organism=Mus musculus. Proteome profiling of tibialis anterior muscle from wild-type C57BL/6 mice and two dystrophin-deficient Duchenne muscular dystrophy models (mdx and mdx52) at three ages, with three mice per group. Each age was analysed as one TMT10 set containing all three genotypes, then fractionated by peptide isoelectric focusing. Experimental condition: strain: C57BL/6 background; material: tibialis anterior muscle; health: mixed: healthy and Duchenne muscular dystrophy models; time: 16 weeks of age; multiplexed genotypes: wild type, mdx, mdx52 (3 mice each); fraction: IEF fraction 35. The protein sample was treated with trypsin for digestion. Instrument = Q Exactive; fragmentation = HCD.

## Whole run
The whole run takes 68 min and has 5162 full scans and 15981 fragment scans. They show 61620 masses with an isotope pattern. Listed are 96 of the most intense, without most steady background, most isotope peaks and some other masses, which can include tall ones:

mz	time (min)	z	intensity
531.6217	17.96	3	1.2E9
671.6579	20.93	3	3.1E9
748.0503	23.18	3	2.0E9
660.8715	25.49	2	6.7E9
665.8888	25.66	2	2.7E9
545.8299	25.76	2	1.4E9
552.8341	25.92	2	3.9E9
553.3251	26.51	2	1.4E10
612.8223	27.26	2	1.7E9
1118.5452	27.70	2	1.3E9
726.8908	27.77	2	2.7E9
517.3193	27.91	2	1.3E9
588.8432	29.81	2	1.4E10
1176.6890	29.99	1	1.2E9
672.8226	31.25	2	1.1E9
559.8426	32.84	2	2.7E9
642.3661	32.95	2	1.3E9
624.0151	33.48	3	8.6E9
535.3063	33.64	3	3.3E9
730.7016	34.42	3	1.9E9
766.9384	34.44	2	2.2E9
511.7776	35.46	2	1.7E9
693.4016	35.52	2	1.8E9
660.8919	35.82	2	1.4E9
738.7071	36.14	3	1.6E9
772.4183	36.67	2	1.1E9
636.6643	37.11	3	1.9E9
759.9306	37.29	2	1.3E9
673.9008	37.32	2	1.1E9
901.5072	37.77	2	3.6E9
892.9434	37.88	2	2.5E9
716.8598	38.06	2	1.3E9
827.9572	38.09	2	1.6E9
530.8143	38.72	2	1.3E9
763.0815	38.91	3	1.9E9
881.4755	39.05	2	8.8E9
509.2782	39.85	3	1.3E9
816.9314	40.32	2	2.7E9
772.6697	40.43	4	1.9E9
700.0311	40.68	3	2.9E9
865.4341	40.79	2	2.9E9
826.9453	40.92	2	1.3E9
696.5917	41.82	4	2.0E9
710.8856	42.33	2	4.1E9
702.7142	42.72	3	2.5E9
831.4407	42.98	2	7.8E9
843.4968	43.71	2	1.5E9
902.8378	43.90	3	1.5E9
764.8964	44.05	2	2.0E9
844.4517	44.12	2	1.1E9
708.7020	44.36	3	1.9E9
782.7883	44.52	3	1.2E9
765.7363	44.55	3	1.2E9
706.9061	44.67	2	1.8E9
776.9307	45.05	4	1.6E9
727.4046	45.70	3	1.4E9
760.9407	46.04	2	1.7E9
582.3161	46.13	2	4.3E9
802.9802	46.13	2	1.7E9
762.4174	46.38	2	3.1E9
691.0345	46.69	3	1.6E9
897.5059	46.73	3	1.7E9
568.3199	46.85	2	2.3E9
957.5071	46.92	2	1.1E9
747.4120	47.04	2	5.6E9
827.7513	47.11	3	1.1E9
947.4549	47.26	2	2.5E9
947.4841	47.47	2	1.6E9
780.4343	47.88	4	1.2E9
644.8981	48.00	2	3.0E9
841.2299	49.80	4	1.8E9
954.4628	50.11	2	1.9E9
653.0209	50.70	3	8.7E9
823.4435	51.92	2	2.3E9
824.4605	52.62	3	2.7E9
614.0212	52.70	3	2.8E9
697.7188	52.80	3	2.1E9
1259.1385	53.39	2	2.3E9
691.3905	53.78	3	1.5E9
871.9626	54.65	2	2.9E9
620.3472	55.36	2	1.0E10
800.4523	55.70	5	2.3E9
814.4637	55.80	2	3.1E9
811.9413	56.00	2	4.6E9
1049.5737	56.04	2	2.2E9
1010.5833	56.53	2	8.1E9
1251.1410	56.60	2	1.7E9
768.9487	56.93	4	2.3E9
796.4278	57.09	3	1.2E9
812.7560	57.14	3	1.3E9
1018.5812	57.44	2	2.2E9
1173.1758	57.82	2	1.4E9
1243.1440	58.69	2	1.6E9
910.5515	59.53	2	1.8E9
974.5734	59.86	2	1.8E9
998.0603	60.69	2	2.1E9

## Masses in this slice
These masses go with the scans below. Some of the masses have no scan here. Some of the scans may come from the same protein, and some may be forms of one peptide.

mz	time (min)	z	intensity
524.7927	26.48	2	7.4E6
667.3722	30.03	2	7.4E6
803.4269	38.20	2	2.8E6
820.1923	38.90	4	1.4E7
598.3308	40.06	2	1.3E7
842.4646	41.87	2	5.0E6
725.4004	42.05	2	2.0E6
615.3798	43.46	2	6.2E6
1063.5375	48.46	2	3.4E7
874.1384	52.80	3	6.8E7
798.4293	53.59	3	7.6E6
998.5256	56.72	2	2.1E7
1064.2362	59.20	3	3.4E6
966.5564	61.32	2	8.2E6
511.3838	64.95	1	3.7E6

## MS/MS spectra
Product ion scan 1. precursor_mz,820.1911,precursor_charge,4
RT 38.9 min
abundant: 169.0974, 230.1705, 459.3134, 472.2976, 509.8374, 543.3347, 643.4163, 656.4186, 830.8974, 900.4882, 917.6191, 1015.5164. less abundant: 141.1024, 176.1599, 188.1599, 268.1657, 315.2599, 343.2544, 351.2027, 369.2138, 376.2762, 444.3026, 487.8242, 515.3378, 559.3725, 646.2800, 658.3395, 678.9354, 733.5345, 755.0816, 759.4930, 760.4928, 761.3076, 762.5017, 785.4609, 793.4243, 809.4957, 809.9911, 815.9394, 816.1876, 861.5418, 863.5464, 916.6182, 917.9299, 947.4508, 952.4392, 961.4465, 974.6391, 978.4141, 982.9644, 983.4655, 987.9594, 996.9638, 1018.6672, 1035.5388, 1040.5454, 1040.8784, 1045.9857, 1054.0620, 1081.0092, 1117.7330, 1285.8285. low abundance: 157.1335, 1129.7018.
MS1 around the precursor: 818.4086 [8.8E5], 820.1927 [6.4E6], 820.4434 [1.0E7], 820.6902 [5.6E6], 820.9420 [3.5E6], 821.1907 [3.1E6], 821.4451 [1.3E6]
Peak annotations: int(AP-CO) (141.1024), int(AP) (169.0974), tag ion (230.1705), int(PAV) (268.1657), a1 (315.2599), b1 (343.2544), int(PAVT) (369.2138), y1 (376.2762), a2 (444.3026), y4++ (459.3134), b2 (472.2976), y5++ (509.8374), a3 (515.3378), b3 (543.3347), y6++ (559.3725), y8++ (643.4163), b4 (656.4186), b10++ (658.3395), y9++ (678.9354), y2 (733.5345), y18+++ (755.0816), b5 (785.4609), y19+++ (793.4243), p-NH3++++ (815.9394), p-NH3++++ M+1 (816.1876), b13++ (830.8974), b6 (900.4882), y4 (917.6191), b15++ (917.9299), b16-H2O++ (952.4392), b16++ (961.4465), b17-H2O++ (987.9594), b17++ (996.9638), b7 (1015.5164), y5 (1018.6672), b19++ (1081.0092), y6 (1117.7330), y8 (1285.8285)
Peptide: (tmt)-LEAIEDDSGRETDSSSAPAVTPSK(tmt)K(tmt)
How sure: 0.99
From: Ubiquitin carboxyl-terminal hydrolase 14 (Usp14, Q9JMA1)

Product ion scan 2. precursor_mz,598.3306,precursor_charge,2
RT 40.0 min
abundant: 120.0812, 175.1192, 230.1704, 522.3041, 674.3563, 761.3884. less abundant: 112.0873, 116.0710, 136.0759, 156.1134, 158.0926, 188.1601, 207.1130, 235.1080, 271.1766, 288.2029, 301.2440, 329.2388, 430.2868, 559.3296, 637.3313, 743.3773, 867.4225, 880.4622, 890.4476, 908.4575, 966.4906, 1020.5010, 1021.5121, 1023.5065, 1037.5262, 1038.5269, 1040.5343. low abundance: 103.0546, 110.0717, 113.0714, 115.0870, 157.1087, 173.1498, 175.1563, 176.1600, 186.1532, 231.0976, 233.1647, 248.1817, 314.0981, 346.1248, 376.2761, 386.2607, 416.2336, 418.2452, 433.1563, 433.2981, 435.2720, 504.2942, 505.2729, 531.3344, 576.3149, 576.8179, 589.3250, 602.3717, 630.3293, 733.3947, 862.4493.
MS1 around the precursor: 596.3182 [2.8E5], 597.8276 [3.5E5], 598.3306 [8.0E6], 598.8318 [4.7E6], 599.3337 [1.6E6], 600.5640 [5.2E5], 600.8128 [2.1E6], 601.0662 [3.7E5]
Peak annotations: immonium R-NH3 (112.0873), immonium F (120.0812), y1-H2O (157.1087), y1-NH3 (158.0926), y1 (175.1192), int(SF-CO) (207.1130), tag ion (230.1704), int(TE) (231.0976), int(SF) (235.1080), y2-NH3 (271.1766), y2 (288.2029), a1 (301.2440), b1 (329.2388), int(TED) (346.1248), y3-NH3 (418.2452), b2 (430.2868), int(TEDS) (433.1563), y3 (435.2720), y4-H2O (504.2942), y4-NH3 (505.2729), y4 (522.3041), a3 (531.3344), b3 (559.3296), p-H2O++ (589.3250), y5 (637.3313), b4 (674.3563), a5 (733.3947), b5-H2O (743.3773), b5 (761.3884), y7 (867.4225), a6 (880.4622), b6-H2O (890.4476), b6 (908.4575)
Peptide: (tmt)-VTEDSFIR
How sure: 0.99
From: 2',5'-phosphodiesterase 12 (Pde12, Q3TIU4)

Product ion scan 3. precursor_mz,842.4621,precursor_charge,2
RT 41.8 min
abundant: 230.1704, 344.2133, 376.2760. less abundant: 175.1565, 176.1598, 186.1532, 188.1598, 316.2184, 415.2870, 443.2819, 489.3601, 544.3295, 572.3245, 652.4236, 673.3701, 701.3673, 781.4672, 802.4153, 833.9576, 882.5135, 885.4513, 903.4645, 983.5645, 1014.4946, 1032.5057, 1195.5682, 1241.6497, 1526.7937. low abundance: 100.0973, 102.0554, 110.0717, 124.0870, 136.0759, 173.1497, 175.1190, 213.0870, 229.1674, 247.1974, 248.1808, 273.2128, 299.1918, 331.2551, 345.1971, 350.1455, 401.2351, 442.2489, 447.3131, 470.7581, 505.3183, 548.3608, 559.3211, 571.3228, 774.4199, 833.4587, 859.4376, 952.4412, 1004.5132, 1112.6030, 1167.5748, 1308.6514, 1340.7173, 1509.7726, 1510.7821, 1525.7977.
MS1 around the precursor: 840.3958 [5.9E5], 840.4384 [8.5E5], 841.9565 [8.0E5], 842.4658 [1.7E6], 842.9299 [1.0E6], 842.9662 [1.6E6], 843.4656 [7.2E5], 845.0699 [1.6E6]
Peak annotations: immonium E (102.0554), immonium Y (136.0759), tag ion (230.1704), a1 (316.2184), b1 (344.2133), y1 (376.2760), a2 (415.2870), b2 (443.2819), y2 (489.3601), a3 (544.3295), b3 (572.3245), y3 (652.4236), a4 (673.3701), b4 (701.3673), a5 (774.4199), y4 (781.4672), b5 (802.4153), p-H2O++ (833.4587), p-NH3++ (833.9576), y5 (882.5135), b6-H2O (885.4513), b6 (903.4645), y6 (983.5645), a7 (1004.5132), b7-H2O (1014.4946), b7 (1032.5057), y7 (1112.6030), a8 (1167.5748), b8 (1195.5682), y8 (1241.6497), b9 (1308.6514), y9 (1340.7173)
Peptide: (tmt)-NVEETTEYLK(tmt)
How sure: 0.99
From: Utrophin (Utrn, E9Q6R7)

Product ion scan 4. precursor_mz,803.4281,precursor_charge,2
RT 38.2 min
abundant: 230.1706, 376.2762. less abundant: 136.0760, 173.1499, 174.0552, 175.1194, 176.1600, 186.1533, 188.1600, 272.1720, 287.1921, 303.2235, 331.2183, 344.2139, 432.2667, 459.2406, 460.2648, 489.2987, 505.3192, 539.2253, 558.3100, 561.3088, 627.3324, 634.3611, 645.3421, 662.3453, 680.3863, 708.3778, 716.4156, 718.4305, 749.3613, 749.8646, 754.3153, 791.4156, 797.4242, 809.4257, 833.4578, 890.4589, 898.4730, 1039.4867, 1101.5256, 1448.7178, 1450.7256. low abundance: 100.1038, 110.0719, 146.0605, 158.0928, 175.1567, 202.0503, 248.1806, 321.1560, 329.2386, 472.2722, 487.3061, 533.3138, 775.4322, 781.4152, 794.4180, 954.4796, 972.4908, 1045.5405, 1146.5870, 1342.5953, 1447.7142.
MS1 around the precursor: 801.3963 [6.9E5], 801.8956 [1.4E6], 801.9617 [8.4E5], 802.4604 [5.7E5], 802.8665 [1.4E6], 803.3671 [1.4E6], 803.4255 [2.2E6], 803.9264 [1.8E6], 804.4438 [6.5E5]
Peak annotations: immonium Y (136.0760), tag ion (230.1706), a1 (303.2235), b1 (331.2183), y1 (376.2762), a2 (432.2667), b2 (460.2648), y2-H2O (487.3061), y2 (505.3192), a3 (533.3138), b3 (561.3088), y3 (634.3611), a4 (680.3863), b4 (708.3778), b5-H2O (791.4156), p-H2O++ (794.4180), y4 (797.4242), b5 (809.4257), y5 (898.4730), b6-H2O (954.4796), b6 (972.4908), y6 (1045.5405), b7 (1101.5256), y7 (1146.5870)
Peptide: (tmt)-TETFTYEEK(tmt)
How sure: 0.99
From: Trafficking protein, kinesin binding 2 (Trak2, Q6P9N8)

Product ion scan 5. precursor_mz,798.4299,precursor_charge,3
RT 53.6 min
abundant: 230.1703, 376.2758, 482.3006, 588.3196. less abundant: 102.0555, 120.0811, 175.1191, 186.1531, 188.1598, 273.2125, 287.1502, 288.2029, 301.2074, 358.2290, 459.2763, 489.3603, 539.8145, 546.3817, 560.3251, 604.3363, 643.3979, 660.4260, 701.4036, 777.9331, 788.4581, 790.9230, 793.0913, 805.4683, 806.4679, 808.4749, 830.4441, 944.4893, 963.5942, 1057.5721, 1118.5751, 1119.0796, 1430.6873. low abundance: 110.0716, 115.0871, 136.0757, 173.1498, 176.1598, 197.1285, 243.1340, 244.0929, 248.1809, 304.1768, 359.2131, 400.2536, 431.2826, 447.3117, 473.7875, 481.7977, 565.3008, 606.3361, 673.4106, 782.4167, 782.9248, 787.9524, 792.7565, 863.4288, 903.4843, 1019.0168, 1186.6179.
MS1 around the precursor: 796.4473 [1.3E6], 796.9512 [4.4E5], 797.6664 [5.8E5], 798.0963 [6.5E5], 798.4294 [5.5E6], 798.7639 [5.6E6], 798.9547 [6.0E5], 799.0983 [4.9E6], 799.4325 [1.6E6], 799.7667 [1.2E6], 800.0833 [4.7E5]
Peak annotations: immonium E (102.0555), immonium F (120.0811), tag ion (230.1703), int(Q(deam)I) (243.1340), int(EN) (244.0929), a1 (273.2125), b1 (301.2074), int(FR) (304.1768), b2 (358.2290), y1 (376.2758), y5-NH3++ (400.2536), a3 (431.2826), b3 (459.2763), y6-NH3++ (473.7875), y6++ (482.3006), y2 (489.3603), y7++ (539.8145), y3 (546.3817), a4 (560.3251), b4 (588.3196), y8++ (604.3363), y4-NH3 (643.3979), y4 (660.4260), a5 (673.4106), b5 (701.4036), y11++ (782.4167), y11++ M+1 (782.9248), p-NH3+++ (792.7565), p-NH3+++ M+1 (793.0913), b6 (830.4441), y13++ (903.4843), b7 (944.4893), y6 (963.5942), b8 (1057.5721), b9 (1186.6179), b11 (1430.6873)
Peptide: (tmt)-AGTQ(deam)IENIEEDFRNGLK(tmt)
How sure: 0.99
From: Alpha-actinin-3 (Actn3, O88990) (or a close relative)

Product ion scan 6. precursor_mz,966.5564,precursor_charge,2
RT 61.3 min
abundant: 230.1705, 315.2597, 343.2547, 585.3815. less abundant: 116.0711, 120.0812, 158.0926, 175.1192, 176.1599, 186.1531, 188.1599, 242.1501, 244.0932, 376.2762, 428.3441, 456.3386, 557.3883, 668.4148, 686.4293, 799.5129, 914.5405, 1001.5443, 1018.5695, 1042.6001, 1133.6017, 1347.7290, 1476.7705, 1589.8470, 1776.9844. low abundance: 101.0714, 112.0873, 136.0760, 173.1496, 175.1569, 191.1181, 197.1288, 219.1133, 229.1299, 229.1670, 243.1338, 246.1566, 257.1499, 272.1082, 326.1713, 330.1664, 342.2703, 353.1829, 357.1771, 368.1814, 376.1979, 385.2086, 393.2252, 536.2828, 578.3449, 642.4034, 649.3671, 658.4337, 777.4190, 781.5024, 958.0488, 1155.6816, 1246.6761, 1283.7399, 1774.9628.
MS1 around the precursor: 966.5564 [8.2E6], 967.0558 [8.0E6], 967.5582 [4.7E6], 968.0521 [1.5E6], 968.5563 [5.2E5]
Peak annotations: immonium Q (101.0714), immonium R-NH3 (112.0873), immonium F (120.0812), y1-NH3 (158.0926), y1 (175.1192), int(FA-CO) (191.1181), int(FA) (219.1133), y2-NH3 (229.1299), tag ion (230.1705), int(QL) (242.1501), int(LE) (243.1338), int(DQ) (244.0932), y2 (246.1566), int(LE(me)) (257.1499), a1 (315.2597), int(TID) (330.1664), b1 (343.2547), int(IDQ) (357.1771), y3-NH3 (376.1979), int(QLE(me)) (385.2086), y3 (393.2252), a2 (428.3441), b2 (456.3386), y4 (536.2828), a3 (557.3883), b3 (585.3815), y5 (649.3671), a4 (658.4337), b4-H2O (668.4148), b4 (686.4293), y6 (777.4190), b5-H2O (781.5024), b5 (799.5129), b6 (914.5405), p-NH3++ (958.0488), y8-NH3 (1001.5443), y8 (1018.5695), b7 (1042.6001), y9 (1133.6017), b8 (1155.6816), y10 (1246.6761), b9 (1283.7399), y11 (1347.7290), y12 (1476.7705), y13 (1589.8470)
Peptide: (tmt)-LLETIDQLQLE(me)FAR
How sure: 0.90
From: Alpha-actinin-3 (Actn3, O88990)

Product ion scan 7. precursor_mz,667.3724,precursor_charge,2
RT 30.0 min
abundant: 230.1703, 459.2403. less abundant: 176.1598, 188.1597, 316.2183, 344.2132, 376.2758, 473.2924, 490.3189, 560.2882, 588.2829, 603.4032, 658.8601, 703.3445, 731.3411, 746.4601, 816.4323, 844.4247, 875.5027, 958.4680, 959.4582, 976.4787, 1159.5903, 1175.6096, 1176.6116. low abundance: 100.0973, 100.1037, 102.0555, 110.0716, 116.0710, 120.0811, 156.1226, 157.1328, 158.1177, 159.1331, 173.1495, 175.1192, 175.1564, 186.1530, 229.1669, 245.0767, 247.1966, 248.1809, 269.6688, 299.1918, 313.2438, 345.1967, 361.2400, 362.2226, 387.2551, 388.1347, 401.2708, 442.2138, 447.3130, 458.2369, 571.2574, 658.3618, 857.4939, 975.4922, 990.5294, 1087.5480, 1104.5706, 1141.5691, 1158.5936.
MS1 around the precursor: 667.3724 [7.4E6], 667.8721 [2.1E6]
Peak annotations: immonium E (102.0555), tag ion (230.1703), int(DE) (245.0767), a1 (316.2183), b1 (344.2132), y1 (376.2758), int(DEE(me)) (388.1347), b2-NH3 (442.2138), b2 (459.2403), y2-NH3 (473.2924), y2 (490.3189), a3 (560.2882), b3-NH3 (571.2574), b3 (588.2829), y3 (603.4032), p-H2O++ (658.3618), p-NH3++ (658.8601), a4 (703.3445), b4 (731.3411), y4 (746.4601), a5 (816.4323), b5 (844.4247), y5-H2O (857.4939), y5 (875.5027), b6 (958.4680), y6 (990.5294)
Peptide: (tmt)-NDEE(me)LNK(tmt)
How sure: 0.90
From: Histone H2A type 1-B (H2ac4, C0HKE1) (or a close relative)

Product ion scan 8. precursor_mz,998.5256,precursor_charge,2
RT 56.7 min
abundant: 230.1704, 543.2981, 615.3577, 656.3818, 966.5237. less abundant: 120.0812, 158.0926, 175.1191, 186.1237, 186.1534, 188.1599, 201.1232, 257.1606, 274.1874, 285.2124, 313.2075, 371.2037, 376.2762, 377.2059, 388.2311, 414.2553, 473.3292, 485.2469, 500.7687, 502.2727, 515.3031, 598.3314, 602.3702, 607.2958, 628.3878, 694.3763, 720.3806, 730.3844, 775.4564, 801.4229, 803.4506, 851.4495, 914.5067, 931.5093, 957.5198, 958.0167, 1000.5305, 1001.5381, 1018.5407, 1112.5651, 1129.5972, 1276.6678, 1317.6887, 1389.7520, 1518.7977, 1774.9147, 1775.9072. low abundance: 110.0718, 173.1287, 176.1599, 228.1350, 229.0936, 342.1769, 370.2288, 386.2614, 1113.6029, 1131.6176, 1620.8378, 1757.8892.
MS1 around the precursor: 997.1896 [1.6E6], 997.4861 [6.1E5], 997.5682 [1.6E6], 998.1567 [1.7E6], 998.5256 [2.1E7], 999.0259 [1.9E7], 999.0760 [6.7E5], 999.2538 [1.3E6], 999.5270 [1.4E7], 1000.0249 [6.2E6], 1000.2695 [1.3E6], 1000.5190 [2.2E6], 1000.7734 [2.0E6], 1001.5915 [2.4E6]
Peak annotations: immonium F (120.0812), y1-NH3 (158.0926), y1 (175.1191), tag ion (230.1704), y2-NH3 (257.1606), y2 (274.1874), int(LNN) (342.1769), y3-NH3 (371.2037), b1 (377.2059), y3 (388.2311), b2-CH4SO (414.2553), y4-NH3 (485.2469), y4 (502.2727), b3-CH4SO (543.2981), y5-NH3 (598.3314), b3 (607.2958), y5 (615.3577), b4-CH4SO (656.3818), b4 (720.3806), y6 (730.3844), y7 (801.4229), b5-CH4SO (803.4506), y8 (914.5067), b6-CH4SO (931.5093), p-CH4SO++ (966.5237), y9 (1001.5381), b7-CH4SO (1018.5407), y10-NH3 (1112.5651), y10 (1129.5972), y11 (1276.6678), b10-CH4SO (1317.6887), y12 (1389.7520), y13 (1518.7977)
Peptide: (tmt)-M(ox)TELFQSLADLNNVR
How sure: 0.99
From: Utrophin (Utrn, E9Q6R7)

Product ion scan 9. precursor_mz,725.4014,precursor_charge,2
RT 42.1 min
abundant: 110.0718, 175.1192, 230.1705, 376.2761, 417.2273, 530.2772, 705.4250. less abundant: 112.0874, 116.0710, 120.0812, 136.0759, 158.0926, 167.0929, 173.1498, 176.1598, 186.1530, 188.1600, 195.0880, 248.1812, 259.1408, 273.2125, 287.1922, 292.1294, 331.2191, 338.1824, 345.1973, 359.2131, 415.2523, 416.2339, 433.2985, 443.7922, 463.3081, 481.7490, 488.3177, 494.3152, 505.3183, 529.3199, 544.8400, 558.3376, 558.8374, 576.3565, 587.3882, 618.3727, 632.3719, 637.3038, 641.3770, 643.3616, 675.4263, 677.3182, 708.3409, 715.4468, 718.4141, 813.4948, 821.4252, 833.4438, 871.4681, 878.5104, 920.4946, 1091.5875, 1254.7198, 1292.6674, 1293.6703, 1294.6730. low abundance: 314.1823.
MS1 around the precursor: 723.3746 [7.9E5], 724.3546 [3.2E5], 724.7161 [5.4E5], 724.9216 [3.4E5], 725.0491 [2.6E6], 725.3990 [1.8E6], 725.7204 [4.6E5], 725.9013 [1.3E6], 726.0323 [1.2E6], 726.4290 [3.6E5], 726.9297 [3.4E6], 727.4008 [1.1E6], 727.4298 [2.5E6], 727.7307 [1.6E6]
Peak annotations: immonium R-NH3 (112.0874), immonium Y (136.0759), y1-NH3 (158.0926), y1 (175.1192), tag ion (230.1705), y3-NH3 (314.1823), a1 (331.2191), b1 (359.2131), b3 (637.3038), b4 (708.3409), y8 (813.4948), b5 (821.4252), b6 (920.4946), y10 (1091.5875)
Peptide: (tmt)-EYN(deam)ALVAQGVR
How sure: 0.98
From: Mth938 domain-containing protein (Aamdc, Q8R0P4)

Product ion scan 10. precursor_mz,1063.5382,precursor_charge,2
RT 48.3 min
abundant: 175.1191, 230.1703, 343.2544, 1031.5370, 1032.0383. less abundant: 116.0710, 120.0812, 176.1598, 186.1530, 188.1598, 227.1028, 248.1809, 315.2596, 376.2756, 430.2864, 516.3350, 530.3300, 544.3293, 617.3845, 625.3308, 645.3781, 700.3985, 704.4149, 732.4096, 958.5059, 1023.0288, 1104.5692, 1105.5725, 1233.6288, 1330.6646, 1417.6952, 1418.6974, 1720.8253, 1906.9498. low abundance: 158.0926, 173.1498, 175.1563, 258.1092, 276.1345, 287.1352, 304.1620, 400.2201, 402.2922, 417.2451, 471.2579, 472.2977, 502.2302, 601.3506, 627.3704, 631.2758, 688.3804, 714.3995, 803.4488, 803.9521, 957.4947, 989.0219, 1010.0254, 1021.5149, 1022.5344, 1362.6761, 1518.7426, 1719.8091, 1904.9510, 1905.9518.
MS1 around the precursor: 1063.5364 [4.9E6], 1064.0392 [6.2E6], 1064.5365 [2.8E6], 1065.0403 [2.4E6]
Peak annotations: immonium F (120.0812), y1-NH3 (158.0926), y1 (175.1191), tag ion (230.1703), y2-NH3 (287.1352), y2 (304.1620), a1 (315.2596), b1 (343.2544), y3-NH3 (400.2201), a2 (402.2922), y3 (417.2451), b2 (430.2864), int(PEFQ) (502.2302), a3 (516.3350), y4 (530.3300), b3 (544.3293), a4 (617.3845), b4-H2O (627.3704), int(PEFQE) (631.2758), b4 (645.3781), y6-CH4SO (700.3985), a5 (704.4149), b5-H2O (714.3995), b5 (732.4096), y8-CH4SO (957.4947), b7 (958.5059), p-CH4SO++ (1031.5370), p-CH4SO++ M+1 (1032.0383), y9-CH4SO (1104.5692), b8 (1105.5725), b9 (1233.6288), y11-CH4SO (1330.6646), b10 (1362.6761), y12-CH4SO (1417.6952), y12-CH4SO M+1 (1418.6974), y13-CH4SO (1518.7426), y15-CH4SO (1719.8091), y15-CH4SO M+1 (1720.8253)
Peptide: (tmt)-LSNTSPEFQEM(ox)SLLER
How sure: 0.99
From: Phosphatidylinositol-3-phosphatase SAC1 (Sacm1l, Q9EP69)

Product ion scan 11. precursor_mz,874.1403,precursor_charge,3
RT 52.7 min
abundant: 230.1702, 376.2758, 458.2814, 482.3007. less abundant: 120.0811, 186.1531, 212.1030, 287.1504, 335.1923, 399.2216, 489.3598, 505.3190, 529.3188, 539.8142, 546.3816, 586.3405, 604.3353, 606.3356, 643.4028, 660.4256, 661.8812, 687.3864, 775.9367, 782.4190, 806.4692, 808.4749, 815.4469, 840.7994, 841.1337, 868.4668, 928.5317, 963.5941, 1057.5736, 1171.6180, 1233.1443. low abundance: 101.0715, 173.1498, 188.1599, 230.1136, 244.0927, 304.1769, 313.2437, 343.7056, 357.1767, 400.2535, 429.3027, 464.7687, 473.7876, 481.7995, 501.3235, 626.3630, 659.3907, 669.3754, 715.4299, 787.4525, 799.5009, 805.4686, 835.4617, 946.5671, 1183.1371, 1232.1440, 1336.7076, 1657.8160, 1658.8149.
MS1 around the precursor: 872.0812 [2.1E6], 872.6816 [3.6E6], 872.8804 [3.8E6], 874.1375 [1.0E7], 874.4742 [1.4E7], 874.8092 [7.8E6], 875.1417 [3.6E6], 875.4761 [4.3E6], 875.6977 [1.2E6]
Compared with scan 5, this peptide measures about 227.13 Da heavier. The peaks in common include scan 5's y2, y3, y4, y6, y6++, y7++, y8++ and y11++. Moved by the same mass: that scan's b4 to 815.4469 (b5 here), b5 to 928.5317 (b6 here), b6 to 1057.5736 (b7 here), b7 to 1171.6180 (b8 here), b11 to 1657.8160 (b12 here).
Peak annotations: immonium Q (101.0715), immonium F (120.0811), int(TQ-H2O) (212.1030), int(TQ) (230.1136), tag ion (230.1702), int(EN) (244.0927), int(FR) (304.1769), b4-H2O++ (335.1923), int(IEN) (357.1767), y1 (376.2758), b5-H2O++ (399.2216), y5-NH3++ (400.2535), b1 (458.2814), b6++ (464.7687), y6-NH3++ (473.7876), y6++ (482.3007), y2 (489.3598), a2 (501.3235), b2 (529.3188), y7++ (539.8142), y3 (546.3816), b3 (586.3405), y8++ (604.3353), y4-NH3 (643.4028), a4 (659.3907), y4 (660.4256), b4-H2O (669.3754), b4 (687.3864), y11++ (782.4190), a5 (787.4525), y5-NH3 (799.5009), b5 (815.4469), p-NH3+++ (868.4668), b6 (928.5317), y6-NH3 (946.5671), y6 (963.5941), b7 (1057.5736), b8 (1171.6180), y9 (1336.7076), b12 (1657.8160), b12 M+1 (1658.8149)
Peptide: (tmt)-K(succ)AGTQIENIEEDFRNGLK(tmt)
How sure: 0.90
From: Alpha-actinin-3 (Actn3, O88990) (or a close relative)

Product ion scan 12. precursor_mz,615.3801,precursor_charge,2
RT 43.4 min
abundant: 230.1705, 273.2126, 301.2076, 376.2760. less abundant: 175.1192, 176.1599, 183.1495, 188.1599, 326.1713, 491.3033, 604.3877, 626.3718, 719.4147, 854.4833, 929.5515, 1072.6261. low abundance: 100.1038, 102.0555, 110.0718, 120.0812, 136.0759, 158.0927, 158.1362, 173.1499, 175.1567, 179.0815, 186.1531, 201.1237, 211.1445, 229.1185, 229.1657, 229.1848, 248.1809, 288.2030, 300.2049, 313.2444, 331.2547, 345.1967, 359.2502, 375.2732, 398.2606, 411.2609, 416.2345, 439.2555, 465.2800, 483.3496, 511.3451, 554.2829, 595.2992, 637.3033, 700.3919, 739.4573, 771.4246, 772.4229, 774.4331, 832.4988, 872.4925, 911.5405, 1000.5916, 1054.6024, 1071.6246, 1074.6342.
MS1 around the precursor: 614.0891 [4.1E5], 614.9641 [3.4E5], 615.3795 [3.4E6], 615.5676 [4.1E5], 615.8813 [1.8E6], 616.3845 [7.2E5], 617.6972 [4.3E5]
Peak annotations: int(PL-CO) (183.1495), int(LD-CO) (201.1237), int(PL) (211.1445), int(LD) (229.1185), tag ion (230.1705), a1 (273.2126), b1 (301.2076), int(PLD) (326.1713), y1-NH3 (359.2502), y1 (376.2760), b2 (398.2606), int(PLDL) (439.2555), y6++ (465.2800), a3 (483.3496), y2 (491.3033), b3 (511.3451), int(PLDLD) (554.2829), y3 (604.3877), b4 (626.3718), y4 (719.4147), b5 (739.4573), y5 (832.4988), b6 (854.4833), y6-H2O (911.5405), y6 (929.5515)
Peptide: (tmt)-APLDLDK(tmt)
How sure: 0.99
From: Serine/threonine-protein phosphatase 6 catalytic subunit (Ppp6c, Q9CQR6)

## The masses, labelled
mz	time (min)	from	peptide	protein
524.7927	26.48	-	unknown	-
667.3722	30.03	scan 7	(tmt)-NDEE(me)LNK(tmt)	H2ac4 (or a close relative)
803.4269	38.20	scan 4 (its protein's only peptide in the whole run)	(tmt)-TETFTYEEK(tmt)	Trak2 (rests on one peptide)
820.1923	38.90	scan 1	(tmt)-LEAIEDDSGRETDSSSAPAVTPSK(tmt)K(tmt)	Usp14
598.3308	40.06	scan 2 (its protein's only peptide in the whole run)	(tmt)-VTEDSFIR	Pde12 (rests on one peptide)
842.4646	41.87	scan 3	(tmt)-NVEETTEYLK(tmt)	Utrn
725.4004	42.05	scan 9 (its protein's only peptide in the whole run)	(tmt)-EYN(deam)ALVAQGVR	Aamdc (rests on one peptide)
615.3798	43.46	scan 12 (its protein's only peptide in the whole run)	(tmt)-APLDLDK(tmt)	Ppp6c (rests on one peptide)
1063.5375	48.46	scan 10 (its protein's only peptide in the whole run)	(tmt)-LSNTSPEFQEM(ox)SLLER	Sacm1l (rests on one peptide)
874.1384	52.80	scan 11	(tmt)-K(succ)AGTQIENIEEDFRNGLK(tmt)	Actn3 (or a close relative)
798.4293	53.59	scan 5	(tmt)-AGTQ(deam)IENIEEDFRNGLK(tmt)	Actn3 (or a close relative)
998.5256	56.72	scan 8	(tmt)-M(ox)TELFQSLADLNNVR	Utrn
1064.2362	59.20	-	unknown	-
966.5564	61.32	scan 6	(tmt)-LLETIDQLQLE(me)FAR	Actn3
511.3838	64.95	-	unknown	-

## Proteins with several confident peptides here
- Scans 3 and 8: 2 peptides of Utrophin (Utrn, E9Q6R7). These scans cover residues 2410-2419 and 2843-2857 of its 3430 residues.
- Scans 5, 6 and 11: 3 peptides of Alpha-actinin-3 (Actn3, O88990). These scans cover residues 60-77 and 516-529 of its 900 residues. 2 of the peptides could also come from a close relative.